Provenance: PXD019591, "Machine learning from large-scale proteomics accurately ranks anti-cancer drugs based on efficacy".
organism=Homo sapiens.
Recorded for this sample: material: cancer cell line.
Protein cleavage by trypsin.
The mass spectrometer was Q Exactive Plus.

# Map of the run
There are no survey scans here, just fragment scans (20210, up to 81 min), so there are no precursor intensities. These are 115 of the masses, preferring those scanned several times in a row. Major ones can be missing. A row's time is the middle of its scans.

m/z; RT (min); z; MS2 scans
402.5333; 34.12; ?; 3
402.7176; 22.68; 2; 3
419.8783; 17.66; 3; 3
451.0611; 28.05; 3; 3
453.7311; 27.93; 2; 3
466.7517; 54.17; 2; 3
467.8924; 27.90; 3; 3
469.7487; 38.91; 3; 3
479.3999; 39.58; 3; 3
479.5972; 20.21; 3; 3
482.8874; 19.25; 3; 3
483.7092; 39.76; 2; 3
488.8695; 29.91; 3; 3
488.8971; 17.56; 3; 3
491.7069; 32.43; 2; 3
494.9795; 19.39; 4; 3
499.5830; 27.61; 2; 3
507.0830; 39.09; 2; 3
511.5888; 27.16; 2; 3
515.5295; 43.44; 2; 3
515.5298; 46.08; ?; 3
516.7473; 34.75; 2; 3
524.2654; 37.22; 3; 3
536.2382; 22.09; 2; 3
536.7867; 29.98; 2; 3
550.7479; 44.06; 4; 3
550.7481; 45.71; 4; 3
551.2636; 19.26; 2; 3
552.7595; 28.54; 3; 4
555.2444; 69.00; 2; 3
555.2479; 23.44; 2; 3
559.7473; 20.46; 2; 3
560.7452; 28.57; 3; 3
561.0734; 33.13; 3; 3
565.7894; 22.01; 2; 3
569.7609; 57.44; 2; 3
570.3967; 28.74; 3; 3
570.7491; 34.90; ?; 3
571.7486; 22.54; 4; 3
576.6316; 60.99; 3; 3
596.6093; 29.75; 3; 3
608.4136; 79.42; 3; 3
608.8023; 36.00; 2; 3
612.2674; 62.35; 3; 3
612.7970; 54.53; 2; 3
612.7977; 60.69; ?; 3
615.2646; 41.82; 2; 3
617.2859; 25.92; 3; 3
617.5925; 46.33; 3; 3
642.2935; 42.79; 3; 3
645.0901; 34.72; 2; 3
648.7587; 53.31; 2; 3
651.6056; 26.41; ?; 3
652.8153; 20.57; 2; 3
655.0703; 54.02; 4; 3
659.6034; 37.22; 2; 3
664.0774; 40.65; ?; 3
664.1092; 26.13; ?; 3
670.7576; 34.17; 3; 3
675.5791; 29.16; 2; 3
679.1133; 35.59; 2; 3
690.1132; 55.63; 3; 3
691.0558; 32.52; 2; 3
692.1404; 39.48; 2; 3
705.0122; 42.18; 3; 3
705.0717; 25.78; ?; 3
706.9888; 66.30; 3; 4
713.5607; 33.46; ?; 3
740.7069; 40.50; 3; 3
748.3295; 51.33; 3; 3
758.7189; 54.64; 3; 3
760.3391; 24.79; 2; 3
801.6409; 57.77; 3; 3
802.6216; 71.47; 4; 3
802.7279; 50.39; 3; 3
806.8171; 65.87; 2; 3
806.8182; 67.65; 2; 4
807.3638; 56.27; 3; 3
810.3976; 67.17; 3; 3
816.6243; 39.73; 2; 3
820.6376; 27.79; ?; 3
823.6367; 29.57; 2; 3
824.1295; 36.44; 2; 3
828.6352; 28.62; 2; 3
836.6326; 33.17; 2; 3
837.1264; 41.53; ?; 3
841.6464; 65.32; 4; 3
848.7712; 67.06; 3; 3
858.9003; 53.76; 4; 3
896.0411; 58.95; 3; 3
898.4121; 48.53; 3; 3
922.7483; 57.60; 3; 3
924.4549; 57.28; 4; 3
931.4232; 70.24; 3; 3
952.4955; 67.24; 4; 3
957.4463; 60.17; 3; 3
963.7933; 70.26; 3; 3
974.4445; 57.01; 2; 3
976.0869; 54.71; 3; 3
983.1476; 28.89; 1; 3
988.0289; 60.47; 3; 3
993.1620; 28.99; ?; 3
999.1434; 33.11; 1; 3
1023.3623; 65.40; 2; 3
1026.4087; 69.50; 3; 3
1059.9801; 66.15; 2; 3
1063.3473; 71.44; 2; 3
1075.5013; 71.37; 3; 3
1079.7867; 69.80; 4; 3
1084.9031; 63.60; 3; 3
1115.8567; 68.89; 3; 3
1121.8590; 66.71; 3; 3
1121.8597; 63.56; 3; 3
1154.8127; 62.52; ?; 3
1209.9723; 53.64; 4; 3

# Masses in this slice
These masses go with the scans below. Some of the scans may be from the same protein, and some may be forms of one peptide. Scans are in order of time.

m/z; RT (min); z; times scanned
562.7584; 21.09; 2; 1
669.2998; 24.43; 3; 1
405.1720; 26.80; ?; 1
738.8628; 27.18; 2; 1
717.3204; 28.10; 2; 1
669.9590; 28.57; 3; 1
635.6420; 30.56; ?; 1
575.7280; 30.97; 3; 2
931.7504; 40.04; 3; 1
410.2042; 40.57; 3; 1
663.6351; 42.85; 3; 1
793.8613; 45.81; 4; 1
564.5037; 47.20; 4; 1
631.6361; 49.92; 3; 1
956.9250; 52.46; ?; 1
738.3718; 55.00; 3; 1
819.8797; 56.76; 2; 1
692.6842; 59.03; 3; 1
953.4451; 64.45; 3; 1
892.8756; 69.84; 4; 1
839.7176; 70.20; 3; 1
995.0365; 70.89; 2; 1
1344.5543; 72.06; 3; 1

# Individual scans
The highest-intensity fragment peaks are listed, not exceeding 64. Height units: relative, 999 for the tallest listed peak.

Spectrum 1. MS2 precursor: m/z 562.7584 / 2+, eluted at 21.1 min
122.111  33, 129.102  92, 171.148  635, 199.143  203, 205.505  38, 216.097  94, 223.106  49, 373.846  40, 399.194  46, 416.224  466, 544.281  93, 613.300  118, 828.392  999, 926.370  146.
Peaks accounted for:
416.224,y4
544.281,y5 +Q
926.370,y8 +SQS[+79.9663]
199.143,b2 +VV
399.194,y4-NH3
613.300,y6-H3PO4
828.392,y8-H3PO4
171.148,a2
216.097,int SQ
Proposed sequence: VVSQS[+79.9663]QPGSR (likely, 75%) / VVS[+79.9663]QSQPGSR (unlikely, 15%)
Localization is not certain.

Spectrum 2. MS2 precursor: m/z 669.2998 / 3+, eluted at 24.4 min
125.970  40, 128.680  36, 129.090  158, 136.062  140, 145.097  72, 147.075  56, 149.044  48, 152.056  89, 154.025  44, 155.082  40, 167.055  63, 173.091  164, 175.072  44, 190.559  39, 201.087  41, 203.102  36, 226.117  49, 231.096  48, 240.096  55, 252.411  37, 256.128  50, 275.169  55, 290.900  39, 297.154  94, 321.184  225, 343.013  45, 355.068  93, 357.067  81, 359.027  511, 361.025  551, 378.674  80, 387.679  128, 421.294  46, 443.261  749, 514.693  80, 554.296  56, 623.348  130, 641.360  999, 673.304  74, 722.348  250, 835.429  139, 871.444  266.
Peaks accounted for:
275.169,y2 +QK
443.261,y4 +PA
641.360,y6 +PT
321.184,y6^2
871.444,y8 +TE
175.072,b2 +SS
623.348,y6-H2O
147.075,a2
145.097,int TA-CO
155.082,int TA-H2O
173.091,int TA
203.102,int TT
231.096,int TE
297.154,int PAQ
Proposed sequence: SST[+79.9663]PSHGQTTATEPTPAQK (possible, 40%) / SSTPSHGQT[+79.9663]TATEPTPAQK (unlikely, 20%) / SSTPS[+79.9663]HGQTTATEPTPAQK (unlikely, 15%) / SSTPSHGQTT[+79.9663]ATEPTPAQK (unlikely, 10%) / another sequence or form (unlikely, 15%)
Localization is not certain.

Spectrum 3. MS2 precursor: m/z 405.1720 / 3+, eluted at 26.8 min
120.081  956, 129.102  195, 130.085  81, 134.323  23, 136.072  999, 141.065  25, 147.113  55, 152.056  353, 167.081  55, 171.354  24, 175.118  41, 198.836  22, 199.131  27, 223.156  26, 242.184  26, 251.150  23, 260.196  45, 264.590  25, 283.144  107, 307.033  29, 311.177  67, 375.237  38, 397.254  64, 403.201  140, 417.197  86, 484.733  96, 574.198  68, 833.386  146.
Peaks accounted for:
147.113,y1 +K
260.196,y2 +L
397.254,y3 +H
199.131,y3^2
311.177,y5^2 +SH
129.102,y1-H2O
130.085,y1-NH3
242.184,y2-H2O
403.201,y7-H3PO4^2
484.733,y8-H3PO4^2
283.144,a2
223.156,int HL-CO
251.150,int HL
120.081,Imm-F
Proposed sequence: FYS[+79.9663]DSHHLK (probable, 90%)

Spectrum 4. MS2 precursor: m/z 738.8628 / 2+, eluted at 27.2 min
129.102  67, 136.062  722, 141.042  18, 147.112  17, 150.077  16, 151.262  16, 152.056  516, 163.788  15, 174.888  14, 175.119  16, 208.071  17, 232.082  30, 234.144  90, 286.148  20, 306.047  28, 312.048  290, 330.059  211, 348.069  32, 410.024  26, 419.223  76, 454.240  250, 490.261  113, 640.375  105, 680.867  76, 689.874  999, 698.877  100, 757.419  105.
Peaks accounted for:
147.112,y1 +K
234.144,y2 +S
419.223,y4 +GQ
490.261,y5 +A
757.419,y8 +PAV
286.148,b2 +RE
129.102,y1-H2O
454.240,b4-H3PO4
689.874,parent-H3PO4^2
Proposed sequence: REVS[+79.9663]PAPAVAGQSK (confident, 99%)

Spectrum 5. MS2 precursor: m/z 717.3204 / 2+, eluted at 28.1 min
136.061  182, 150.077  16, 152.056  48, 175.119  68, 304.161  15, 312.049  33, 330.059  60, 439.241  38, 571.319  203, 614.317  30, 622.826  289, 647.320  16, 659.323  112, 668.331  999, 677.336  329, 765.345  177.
Peaks accounted for:
175.119,y1 +R
304.161,y2 +E
571.319,y5 +PGL
439.241,b5
765.345,b8-H3PO4
668.331,parent-H3PO4^2
Proposed sequence: PGGARPC[+57.0215]S[+79.9663]PGLER (probable, 90%)

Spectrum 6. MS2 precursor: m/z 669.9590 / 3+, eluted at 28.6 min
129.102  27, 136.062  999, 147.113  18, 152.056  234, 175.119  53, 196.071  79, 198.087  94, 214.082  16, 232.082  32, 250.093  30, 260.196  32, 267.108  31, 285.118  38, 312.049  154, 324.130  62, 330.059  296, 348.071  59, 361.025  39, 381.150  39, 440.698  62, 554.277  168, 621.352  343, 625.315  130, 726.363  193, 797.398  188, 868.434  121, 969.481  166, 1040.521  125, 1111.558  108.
Peaks accounted for:
175.119,y1 +R
554.277,y5
625.315,y6 +A
726.363,y7 +T
797.398,y8 +A
868.434,y9 +A
969.481,y10 +T
1040.521,y11 +A
1111.558,y12 +A
214.082,b3-H3PO4
285.118,b4-H3PO4
Proposed sequence: GSS[+79.9663]AGGGGSGAAAATAATAGGQHR (possible, 40%) / GS[+79.9663]SAGGGGSGAAAATAATAGGQHR (unlikely, 25%) / GSSAGGGGS[+79.9663]GAAAATAATAGGQHR (unlikely, 25%)
Localization is not certain.

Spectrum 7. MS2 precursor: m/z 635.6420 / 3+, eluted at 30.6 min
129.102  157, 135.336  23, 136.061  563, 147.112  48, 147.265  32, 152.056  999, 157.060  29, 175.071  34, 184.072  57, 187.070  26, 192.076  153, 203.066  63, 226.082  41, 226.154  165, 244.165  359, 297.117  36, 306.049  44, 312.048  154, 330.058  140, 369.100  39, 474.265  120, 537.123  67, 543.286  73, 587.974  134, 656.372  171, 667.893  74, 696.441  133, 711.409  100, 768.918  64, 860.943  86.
Peaks accounted for:
147.112,y1 +K
244.165,y2 +P
696.441,y6
667.893,y12^2
711.409,y13^2 +S
768.918,y14^2 +D
129.102,y1-H2O
226.154,y2-H2O
184.072,b2-H3PO4
Proposed sequence: NS[+79.9663]SDSAIDNPKPNKLPK (likely, 75%) / NSS[+79.9663]DSAIDNPKPNKLPK (unlikely, 15%)
Localization is not certain.

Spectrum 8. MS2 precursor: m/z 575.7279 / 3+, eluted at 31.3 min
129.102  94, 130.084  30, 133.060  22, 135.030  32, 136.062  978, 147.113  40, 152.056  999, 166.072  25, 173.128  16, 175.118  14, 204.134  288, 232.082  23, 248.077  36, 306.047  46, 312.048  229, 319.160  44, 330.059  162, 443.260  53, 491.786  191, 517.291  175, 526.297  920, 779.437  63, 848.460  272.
Peaks accounted for: no ion series assigned
Proposed sequence: unknown

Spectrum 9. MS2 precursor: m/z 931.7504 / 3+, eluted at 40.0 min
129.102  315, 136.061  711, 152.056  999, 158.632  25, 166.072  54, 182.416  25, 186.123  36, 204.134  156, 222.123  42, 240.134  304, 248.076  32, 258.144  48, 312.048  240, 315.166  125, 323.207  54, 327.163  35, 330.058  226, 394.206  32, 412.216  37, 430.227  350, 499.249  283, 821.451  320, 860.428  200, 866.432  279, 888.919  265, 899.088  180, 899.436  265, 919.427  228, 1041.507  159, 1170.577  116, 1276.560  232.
Peaks accounted for:
204.134,y2 +GK
430.227,y4 +PE
919.427,y8
258.144,b2 +EK
315.166,b3 +G
412.216,b4 +P
129.102,y1-H2O
186.123,y2-H2O
499.249,y5-H3PO4
821.451,y8-H3PO4
240.134,b2-H2O
394.206,b4-H2O
327.163,b7-H2O^2
888.919,b18-H3PO4^2
899.088,parent-H3PO4^3
323.207,int PPK
Proposed sequence: EKGPTTGEGALDLSDVHS[+79.9663]PPKS[+79.9663]PEGK (possible, 60%) / EKGPTTGEGALDLS[+79.9663]DVHSPPKS[+79.9663]PEGK (unlikely, 10%) / EKGPT[+79.9663]TGEGALDLSDVHSPPKS[+79.9663]PEGK (unlikely, 10%) / EKGPTT[+79.9663]GEGALDLSDVHSPPKS[+79.9663]PEGK (unlikely, 5%)
Localization is not certain.

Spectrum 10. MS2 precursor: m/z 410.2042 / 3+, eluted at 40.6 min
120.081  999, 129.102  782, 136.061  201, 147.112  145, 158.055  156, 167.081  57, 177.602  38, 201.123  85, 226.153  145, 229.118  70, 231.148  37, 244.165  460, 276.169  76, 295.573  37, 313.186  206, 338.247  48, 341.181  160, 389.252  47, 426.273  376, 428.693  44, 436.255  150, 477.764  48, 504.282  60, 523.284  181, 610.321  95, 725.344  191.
Peaks accounted for:
147.112,y1 +K
244.165,y2 +P
276.169,b2 +FK
389.252,b3 +I
504.282,b4 +D
129.102,y1-H2O
226.153,y2-H2O
313.186,y3-H3PO4
426.273,y4-H3PO4
201.123,int ID-CO
229.118,int ID
120.081,Imm-F
Proposed sequence: FKIDSNIS[+79.9663]PK (probable, 95%)

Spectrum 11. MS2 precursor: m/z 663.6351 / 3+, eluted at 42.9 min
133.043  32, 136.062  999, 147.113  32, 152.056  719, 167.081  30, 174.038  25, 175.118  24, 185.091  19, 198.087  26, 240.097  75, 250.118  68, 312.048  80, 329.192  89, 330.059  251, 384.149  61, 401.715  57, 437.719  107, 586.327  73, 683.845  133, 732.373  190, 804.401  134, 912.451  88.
Peaks accounted for:
175.118,y1 +R
329.192,y3 +PG
586.327,y6 +SAV
804.401,y8 +SM
683.845,y13^2
732.373,y14^2 +P
Proposed sequence: ETQS[+79.9663]PPSLQHSMSAVPGR (likely, 75%) / ET[+79.9663]QSPPSLQHSMSAVPGR (unlikely, 15%)
Localization is not certain.

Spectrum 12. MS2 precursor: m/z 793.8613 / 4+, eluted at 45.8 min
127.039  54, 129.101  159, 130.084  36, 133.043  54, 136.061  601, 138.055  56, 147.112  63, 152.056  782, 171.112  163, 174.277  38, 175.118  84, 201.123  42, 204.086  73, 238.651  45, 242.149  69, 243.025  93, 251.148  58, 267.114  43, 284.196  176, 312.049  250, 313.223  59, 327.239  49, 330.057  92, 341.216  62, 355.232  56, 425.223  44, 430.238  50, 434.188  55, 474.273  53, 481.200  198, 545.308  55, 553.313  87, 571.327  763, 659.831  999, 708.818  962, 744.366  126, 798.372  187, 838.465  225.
Peaks accounted for:
147.112,y1 +K
474.273,y4 +PMV
571.327,y5 +P
171.112,b2 +LG
284.196,b3 +L
355.232,b4 +A
545.308,b11^2
129.101,y1-H2O
798.372,y14-H3PO4^2
327.239,a4
242.149,int GLA
341.216,int GLAV
425.223,int PPMV
133.043,Imm-C(cam)
Proposed sequence: LGLAVIHGEAQC[+57.0215]TELDM[+15.9949]DDGRHS[+79.9663]PPMVK (probable, 85%) / another sequence or form (unlikely, 15%)

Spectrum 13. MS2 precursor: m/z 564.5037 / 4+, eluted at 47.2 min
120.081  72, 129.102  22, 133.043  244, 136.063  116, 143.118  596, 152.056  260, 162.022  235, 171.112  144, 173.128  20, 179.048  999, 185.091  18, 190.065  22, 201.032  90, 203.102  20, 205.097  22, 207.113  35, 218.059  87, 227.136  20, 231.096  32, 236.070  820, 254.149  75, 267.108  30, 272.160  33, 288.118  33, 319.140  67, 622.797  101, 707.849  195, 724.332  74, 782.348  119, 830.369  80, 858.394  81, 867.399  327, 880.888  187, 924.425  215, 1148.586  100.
Peaks accounted for:
179.048,y1 +C[+57.0215]
236.070,y2 +G
171.112,b2 +GL
272.160,b3 +T
1148.586,b11
707.849,b13^2 +HE
867.399,b16^2 +FGD
924.425,b17^2 +N
218.059,y2-H2O
254.149,b3-H2O
858.394,b16-H2O^2
143.118,a2
203.102,int TE-CO
205.097,int GF
231.096,int TE
267.108,int HE
288.118,int TEG
120.081,Imm-F
133.043,Imm-C(cam)
Proposed sequence: GLTEGLHGFHVHEFGDNTAGC[+57.0215] (probable, 90%)

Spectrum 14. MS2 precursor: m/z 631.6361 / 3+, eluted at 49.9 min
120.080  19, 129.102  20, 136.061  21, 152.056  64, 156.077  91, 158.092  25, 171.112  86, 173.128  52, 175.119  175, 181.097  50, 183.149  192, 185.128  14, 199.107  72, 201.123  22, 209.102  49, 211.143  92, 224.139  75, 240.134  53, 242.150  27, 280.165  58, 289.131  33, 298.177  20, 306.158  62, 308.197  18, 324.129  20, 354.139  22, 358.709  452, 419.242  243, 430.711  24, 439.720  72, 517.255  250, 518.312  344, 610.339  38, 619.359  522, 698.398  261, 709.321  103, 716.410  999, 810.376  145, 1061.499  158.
Peaks accounted for:
175.119,y1 +R
306.158,y2 +M
419.242,y3 +I
518.312,y4 +V
619.359,y5 +T
716.410,y6 +P
358.709,y6^2
709.321,b7
810.376,b8 +T
158.092,y1-NH3
289.131,y2-NH3
698.398,y6-H2O
240.134,b3-H2O
171.112,int PT-CO
173.128,int SL-CO
181.097,int PT-H2O
183.149,int LP-CO
199.107,int PT
201.123,int SL
209.102,int AH
211.143,int LP
242.150,int LQ
280.165,int PTV-H2O
298.177,int PTV
324.129,int AHD
354.139,int HDT
Proposed sequence: GSLQAHDTSS[+79.9663]LPTVIMR (possible, 50%) / GSLQAHDTS[+79.9663]SLPTVIMR (possible, 45%)
Localization is not certain.

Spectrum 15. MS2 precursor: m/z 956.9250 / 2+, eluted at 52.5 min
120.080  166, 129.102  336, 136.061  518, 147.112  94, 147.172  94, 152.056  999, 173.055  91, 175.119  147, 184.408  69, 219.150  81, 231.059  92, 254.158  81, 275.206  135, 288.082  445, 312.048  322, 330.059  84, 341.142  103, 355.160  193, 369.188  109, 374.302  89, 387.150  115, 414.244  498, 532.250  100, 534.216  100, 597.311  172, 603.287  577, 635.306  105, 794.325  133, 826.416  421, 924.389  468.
Peaks accounted for:
175.119,y1 +R
414.244,y4 +PAA
924.389,y8
231.059,b2 +DD
288.082,b3 +G
387.150,b4 +V
534.216,b5 +F
597.311,y6-H3PO4
826.416,y8-H3PO4
120.080,Imm-F
Proposed sequence: DDGVFVQEVTQNS[+79.9663]PAAR (confident, 99%)

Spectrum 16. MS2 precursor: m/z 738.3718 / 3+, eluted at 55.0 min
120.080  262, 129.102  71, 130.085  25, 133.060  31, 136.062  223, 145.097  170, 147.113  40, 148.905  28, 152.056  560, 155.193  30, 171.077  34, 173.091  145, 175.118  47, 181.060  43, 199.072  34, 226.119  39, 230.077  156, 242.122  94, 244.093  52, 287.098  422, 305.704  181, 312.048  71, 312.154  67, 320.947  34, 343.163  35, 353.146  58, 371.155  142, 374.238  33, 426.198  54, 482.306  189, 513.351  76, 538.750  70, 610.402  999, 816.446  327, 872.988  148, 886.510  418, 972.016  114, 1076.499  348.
Peaks accounted for:
147.113,y1 +K
513.351,y4 +PLR
610.402,y5 +P
305.704,y5^2
886.510,y7 +FE
816.446,y13^2
872.988,y14^2 +I
173.091,b2 +TA
129.102,y1-H2O
130.085,y1-NH3
972.016,y16-H3PO4^2
371.155,b4-H3PO4
145.097,a2
120.080,Imm-F
Proposed sequence: TAS[+79.9663]EINFDKLQFEPPLRK (probable, 90%)

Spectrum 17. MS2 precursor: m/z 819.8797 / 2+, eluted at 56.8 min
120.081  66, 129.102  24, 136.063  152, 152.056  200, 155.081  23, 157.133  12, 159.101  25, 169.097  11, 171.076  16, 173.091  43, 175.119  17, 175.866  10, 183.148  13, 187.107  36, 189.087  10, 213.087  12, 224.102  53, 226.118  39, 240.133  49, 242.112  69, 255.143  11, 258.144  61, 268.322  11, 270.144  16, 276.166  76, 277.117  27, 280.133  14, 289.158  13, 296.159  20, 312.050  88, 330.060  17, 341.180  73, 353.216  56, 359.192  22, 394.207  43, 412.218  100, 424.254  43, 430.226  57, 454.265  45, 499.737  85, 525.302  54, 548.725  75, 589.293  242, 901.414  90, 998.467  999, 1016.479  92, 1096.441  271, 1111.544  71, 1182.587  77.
Peaks accounted for:
175.119,y1 +R
276.166,y2 +T
589.293,y5 +PSE
1096.441,y9
548.725,y9^2
173.091,b2 +AT
359.192,b4 +SV
430.226,b5 +A
901.414,y8-H3PO4
998.467,y9-H3PO4
499.737,y9-H3PO4^2
1111.544,y10-H3PO4
1182.587,y11-H3PO4
155.081,b2-H2O
242.112,b3-H2O
341.180,b4-H2O
412.218,b5-H2O
525.302,b6-H2O
169.097,int SV-H2O
171.076,int TS-H2O
187.107,int SV
189.087,int TS
240.133,int SVA-H2O
258.144,int SVA
Proposed sequence: ATSVALPGWS[+79.9663]PSETR (confident, 99%)

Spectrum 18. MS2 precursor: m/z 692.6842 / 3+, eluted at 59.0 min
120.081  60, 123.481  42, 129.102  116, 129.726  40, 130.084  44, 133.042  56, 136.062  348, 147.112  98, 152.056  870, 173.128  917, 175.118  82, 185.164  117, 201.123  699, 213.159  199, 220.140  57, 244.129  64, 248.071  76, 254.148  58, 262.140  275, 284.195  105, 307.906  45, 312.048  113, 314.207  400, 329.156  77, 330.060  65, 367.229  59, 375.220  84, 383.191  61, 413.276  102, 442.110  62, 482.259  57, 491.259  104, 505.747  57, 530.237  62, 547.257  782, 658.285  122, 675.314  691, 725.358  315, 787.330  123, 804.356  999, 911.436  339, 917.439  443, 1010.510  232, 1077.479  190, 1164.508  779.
Peaks accounted for:
175.118,y1 +R
547.257,y5
675.314,y6 +Q
804.356,y7 +E
917.439,y8 +L
1077.479,y9 +C[+57.0215]
1164.508,y10 +S
201.123,b2 +TV
314.207,b3 +L
413.276,b4 +V
530.237,y5-NH3
658.285,y6-NH3
329.156,y6-H2O^2
787.330,y7-NH3
173.128,a2
185.164,int VL-CO
213.159,int VL
248.071,int SC[+57.0215]
284.195,int LVA
133.042,Imm-C(cam)
Proposed sequence: TVLVALDTVSC[+57.0215]LEQGNNSR (confident, 99%)

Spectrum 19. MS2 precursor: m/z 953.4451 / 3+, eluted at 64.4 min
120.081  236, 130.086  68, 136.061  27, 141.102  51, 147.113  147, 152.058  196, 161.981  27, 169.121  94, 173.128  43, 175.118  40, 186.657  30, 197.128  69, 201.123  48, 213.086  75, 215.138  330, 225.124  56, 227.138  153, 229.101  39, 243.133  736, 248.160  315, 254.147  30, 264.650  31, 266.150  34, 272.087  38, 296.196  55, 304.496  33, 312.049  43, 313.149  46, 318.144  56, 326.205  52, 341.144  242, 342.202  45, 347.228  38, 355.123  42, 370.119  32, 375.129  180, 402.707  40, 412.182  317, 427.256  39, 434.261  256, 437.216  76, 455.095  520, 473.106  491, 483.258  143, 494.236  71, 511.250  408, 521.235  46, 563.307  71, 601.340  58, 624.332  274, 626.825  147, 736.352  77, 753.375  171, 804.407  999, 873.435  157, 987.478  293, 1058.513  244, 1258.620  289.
Peaks accounted for:
147.113,y1 +K
248.160,y2 +T
347.228,y3 +V
434.261,y4 +S
563.307,y5 +E
804.407,y8 +PGS
402.707,y8^2
243.133,b2 +EL
342.202,b3 +V
753.375,b7
130.086,y1-NH3
873.435,y9-H3PO4
437.216,y9-H3PO4^2
987.478,y10-H3PO4
494.236,y10-H3PO4^2
1058.513,y11-H3PO4
1258.620,y13-H3PO4
225.124,b2-H2O
736.352,b7-NH3
215.138,a2
173.128,int IS-CO
197.128,int VP
201.123,int IS
213.086,int PD
341.144,int PDQ
412.182,int PDQA
511.250,int PDQAV
624.332,int PDQAVI
120.081,Imm-F
Proposed sequence: ELVPDQAVISDSTFSLANS[+79.9663]PGSESVTK (confident, 99%)

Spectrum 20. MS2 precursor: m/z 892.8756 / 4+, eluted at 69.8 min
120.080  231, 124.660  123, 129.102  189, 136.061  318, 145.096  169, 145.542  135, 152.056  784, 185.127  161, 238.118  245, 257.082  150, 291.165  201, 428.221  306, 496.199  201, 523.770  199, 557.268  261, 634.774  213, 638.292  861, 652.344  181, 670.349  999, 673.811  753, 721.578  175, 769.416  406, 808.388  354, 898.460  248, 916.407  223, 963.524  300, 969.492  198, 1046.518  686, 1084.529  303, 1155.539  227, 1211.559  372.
Peaks accounted for:
291.165,y3 +SGK
428.221,y4 +H
557.268,y5 +E
670.349,y6 +L
769.416,y7 +V
898.460,y8 +E
969.492,y9 +A
1084.529,y10 +D
1211.559,y21^2
129.102,y1-H2O
652.344,y6-H2O
145.096,a2
120.080,Imm-F
Proposed sequence: ATSSSNPS[+79.9663]S[+79.9663]PAPDWYKDFVTDADAEVLEHSGK (unlikely, 15%) / ATSSS[+79.9663]NPSS[+79.9663]PAPDWYKDFVTDADAEVLEHSGK (unlikely, 10%) / ATSS[+79.9663]SNPSS[+79.9663]PAPDWYKDFVTDADAEVLEHSGK (unlikely, 10%) / ATS[+79.9663]SSNPSS[+79.9663]PAPDWYKDFVTDADAEVLEHSGK (unlikely, 10%) / another sequence or form (possible, 55%)
Localization is not certain.

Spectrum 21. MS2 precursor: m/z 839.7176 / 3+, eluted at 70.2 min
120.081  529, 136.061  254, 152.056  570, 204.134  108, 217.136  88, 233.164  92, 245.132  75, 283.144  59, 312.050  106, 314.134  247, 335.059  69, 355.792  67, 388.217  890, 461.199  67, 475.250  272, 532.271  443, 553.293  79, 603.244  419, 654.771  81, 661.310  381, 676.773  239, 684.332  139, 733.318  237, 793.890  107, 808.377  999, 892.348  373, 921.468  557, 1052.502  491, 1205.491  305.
Peaks accounted for:
204.134,y2 +GK
388.217,y4 +PS
475.250,y5 +S
532.271,y6 +G
661.310,y7 +E
808.377,y8 +F
921.468,y9 +L
1052.502,y10 +M
892.348,b8
1205.491,b11 +PTD
603.244,b11^2
676.773,b12^2 +F
733.318,b13^2 +L
684.332,b13-H3PO4^2
217.136,int LM-CO
245.132,int LM
314.134,int PTD
461.199,int PTDF
120.081,Imm-F
Proposed sequence: SGS[+79.9663]PRPTEPTDFLMLFEGSPSGK (likely, 75%) / S[+79.9663]GSPRPTEPTDFLMLFEGSPSGK (unlikely, 15%) / SGSPRPT[+79.9663]EPTDFLMLFEGSPSGK (unlikely, 10%)
Localization is not certain.

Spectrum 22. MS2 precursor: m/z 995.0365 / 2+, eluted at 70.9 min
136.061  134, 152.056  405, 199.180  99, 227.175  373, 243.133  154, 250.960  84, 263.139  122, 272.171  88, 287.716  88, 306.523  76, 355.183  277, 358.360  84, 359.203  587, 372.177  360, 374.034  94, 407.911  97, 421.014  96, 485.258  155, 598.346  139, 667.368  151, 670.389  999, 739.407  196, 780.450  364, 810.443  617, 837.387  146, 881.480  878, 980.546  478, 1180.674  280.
Peaks accounted for:
272.171,y2 +PR
359.203,y3 +S
670.389,y6 +PTL
837.387,y7 +S[+79.9663]
227.175,b2 +II
598.346,b5 +IEE
739.407,y7-H3PO4
810.443,y8-H3PO4
881.480,y9-H3PO4
980.546,y10-H3PO4
1180.674,y12-H3PO4
780.450,b7-H2O
199.180,a2
243.133,int IE
372.177,int IEE
485.258,int IIEE
Proposed sequence: IIIEELSLVAAS[+79.9663]PTLSPR (confident, 99%)

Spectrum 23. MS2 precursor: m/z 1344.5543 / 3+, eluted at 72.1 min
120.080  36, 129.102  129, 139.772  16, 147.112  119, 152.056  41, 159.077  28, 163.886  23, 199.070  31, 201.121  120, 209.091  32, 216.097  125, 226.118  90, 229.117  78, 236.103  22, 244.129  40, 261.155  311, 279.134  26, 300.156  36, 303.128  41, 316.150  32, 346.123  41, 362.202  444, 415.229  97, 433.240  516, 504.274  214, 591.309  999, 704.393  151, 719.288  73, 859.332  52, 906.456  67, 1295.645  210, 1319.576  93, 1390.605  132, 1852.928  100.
Peaks accounted for:
147.112,y1 +K
261.155,y2 +N
362.202,y3 +T
433.240,y4 +A
504.274,y5 +A
591.309,y6 +S
704.393,y7 +I
906.456,y9 +DS
216.097,b2 +SQ
303.128,b3 +S
719.288,b7
129.102,y1-H2O
244.129,y2-NH3
415.229,y4-H2O
1319.576,y13-H3PO4
1390.605,y14-H3PO4
199.070,b2-NH3
859.332,b9-H2O
159.077,int SA
201.121,int SI
229.117,int DL
300.156,int DLA
316.150,int SID
346.123,int SEE
120.080,Imm-F
Proposed sequence: SQSEESASAFSADDLMSIDLAEQMANDS[+79.9663]DDSISAATNK (probable, 85%) / another sequence or form (unlikely, 15%)

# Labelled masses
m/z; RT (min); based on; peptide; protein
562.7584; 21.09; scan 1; VVSQS[+79.9663]QPGSR (site uncertain); a variant or close relative of CLASP1
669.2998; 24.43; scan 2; SST[+79.9663]PSHGQTTATEPTPAQK (site uncertain); BCL9
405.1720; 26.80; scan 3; FYS[+79.9663]DSHHLK; PHF3
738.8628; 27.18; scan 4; REVS[+79.9663]PAPAVAGQSK; SIPA1L3
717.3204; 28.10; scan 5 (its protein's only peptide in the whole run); PGGARPC[+57.0215]S[+79.9663]PGLER; ITPKA (rests on one peptide)
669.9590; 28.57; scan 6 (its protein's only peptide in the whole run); GSS[+79.9663]AGGGGSGAAAATAATAGGQHR (site uncertain); IFRD1 (rests on one peptide)
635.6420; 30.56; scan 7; NS[+79.9663]SDSAIDNPKPNKLPK (site uncertain); ATRX
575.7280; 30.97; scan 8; unassigned; -
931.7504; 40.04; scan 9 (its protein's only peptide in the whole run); EKGPTTGEGALDLSDVHS[+79.9663]PPKS[+79.9663]PEGK (site uncertain); CEP43 (rests on one peptide)
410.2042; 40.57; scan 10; FKIDSNIS[+79.9663]PK; ESF1
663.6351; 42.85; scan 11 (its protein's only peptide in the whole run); ETQS[+79.9663]PPSLQHSMSAVPGR (site uncertain); WNK3 (rests on one peptide)
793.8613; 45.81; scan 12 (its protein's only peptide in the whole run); LGLAVIHGEAQC[+57.0215]TELDM[+15.9949]DDGRHS[+79.9663]PPMVK; PRPSAP1 (rests on one peptide)
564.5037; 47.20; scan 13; GLTEGLHGFHVHEFGDNTAGC[+57.0215]; SOD1
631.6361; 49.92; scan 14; GSLQAHDTSS[+79.9663]LPTVIMR (site uncertain); AKAP13
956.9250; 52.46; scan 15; DDGVFVQEVTQNS[+79.9663]PAAR; AHNAK
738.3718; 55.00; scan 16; TAS[+79.9663]EINFDKLQFEPPLRK; MAP4K5
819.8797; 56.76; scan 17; ATSVALPGWS[+79.9663]PSETR; PKN2
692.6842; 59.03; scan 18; TVLVALDTVSC[+57.0215]LEQGNNSR; KIF4A (or a close relative)
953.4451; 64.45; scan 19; ELVPDQAVISDSTFSLANS[+79.9663]PGSESVTK; AKAP13
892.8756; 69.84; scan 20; ATSSSNPS[+79.9663]S[+79.9663]PAPDWYKDFVTDADAEVLEHSGK (only a guess); ATRX, if the peptide is right
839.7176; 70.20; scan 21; SGS[+79.9663]PRPTEPTDFLMLFEGSPSGK (site uncertain); CEP131
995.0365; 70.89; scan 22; IIIEELSLVAAS[+79.9663]PTLSPR; PKN2
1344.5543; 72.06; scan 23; SQSEESASAFSADDLMSIDLAEQMANDS[+79.9663]DDSISAATNK; MRE11

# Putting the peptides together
- Scans 14 and 19: 2 peptides of A-kinase anchor protein 13 (AKAP13, Q12802). These scans cover residues 772-798 and 1848-1864 of its 2813 residues.
- Scans 17 and 22: 2 peptides of Serine/threonine-protein kinase N2 (PKN2, Q16513). These scans cover residues 291-308 and 351-365 of its 984 residues.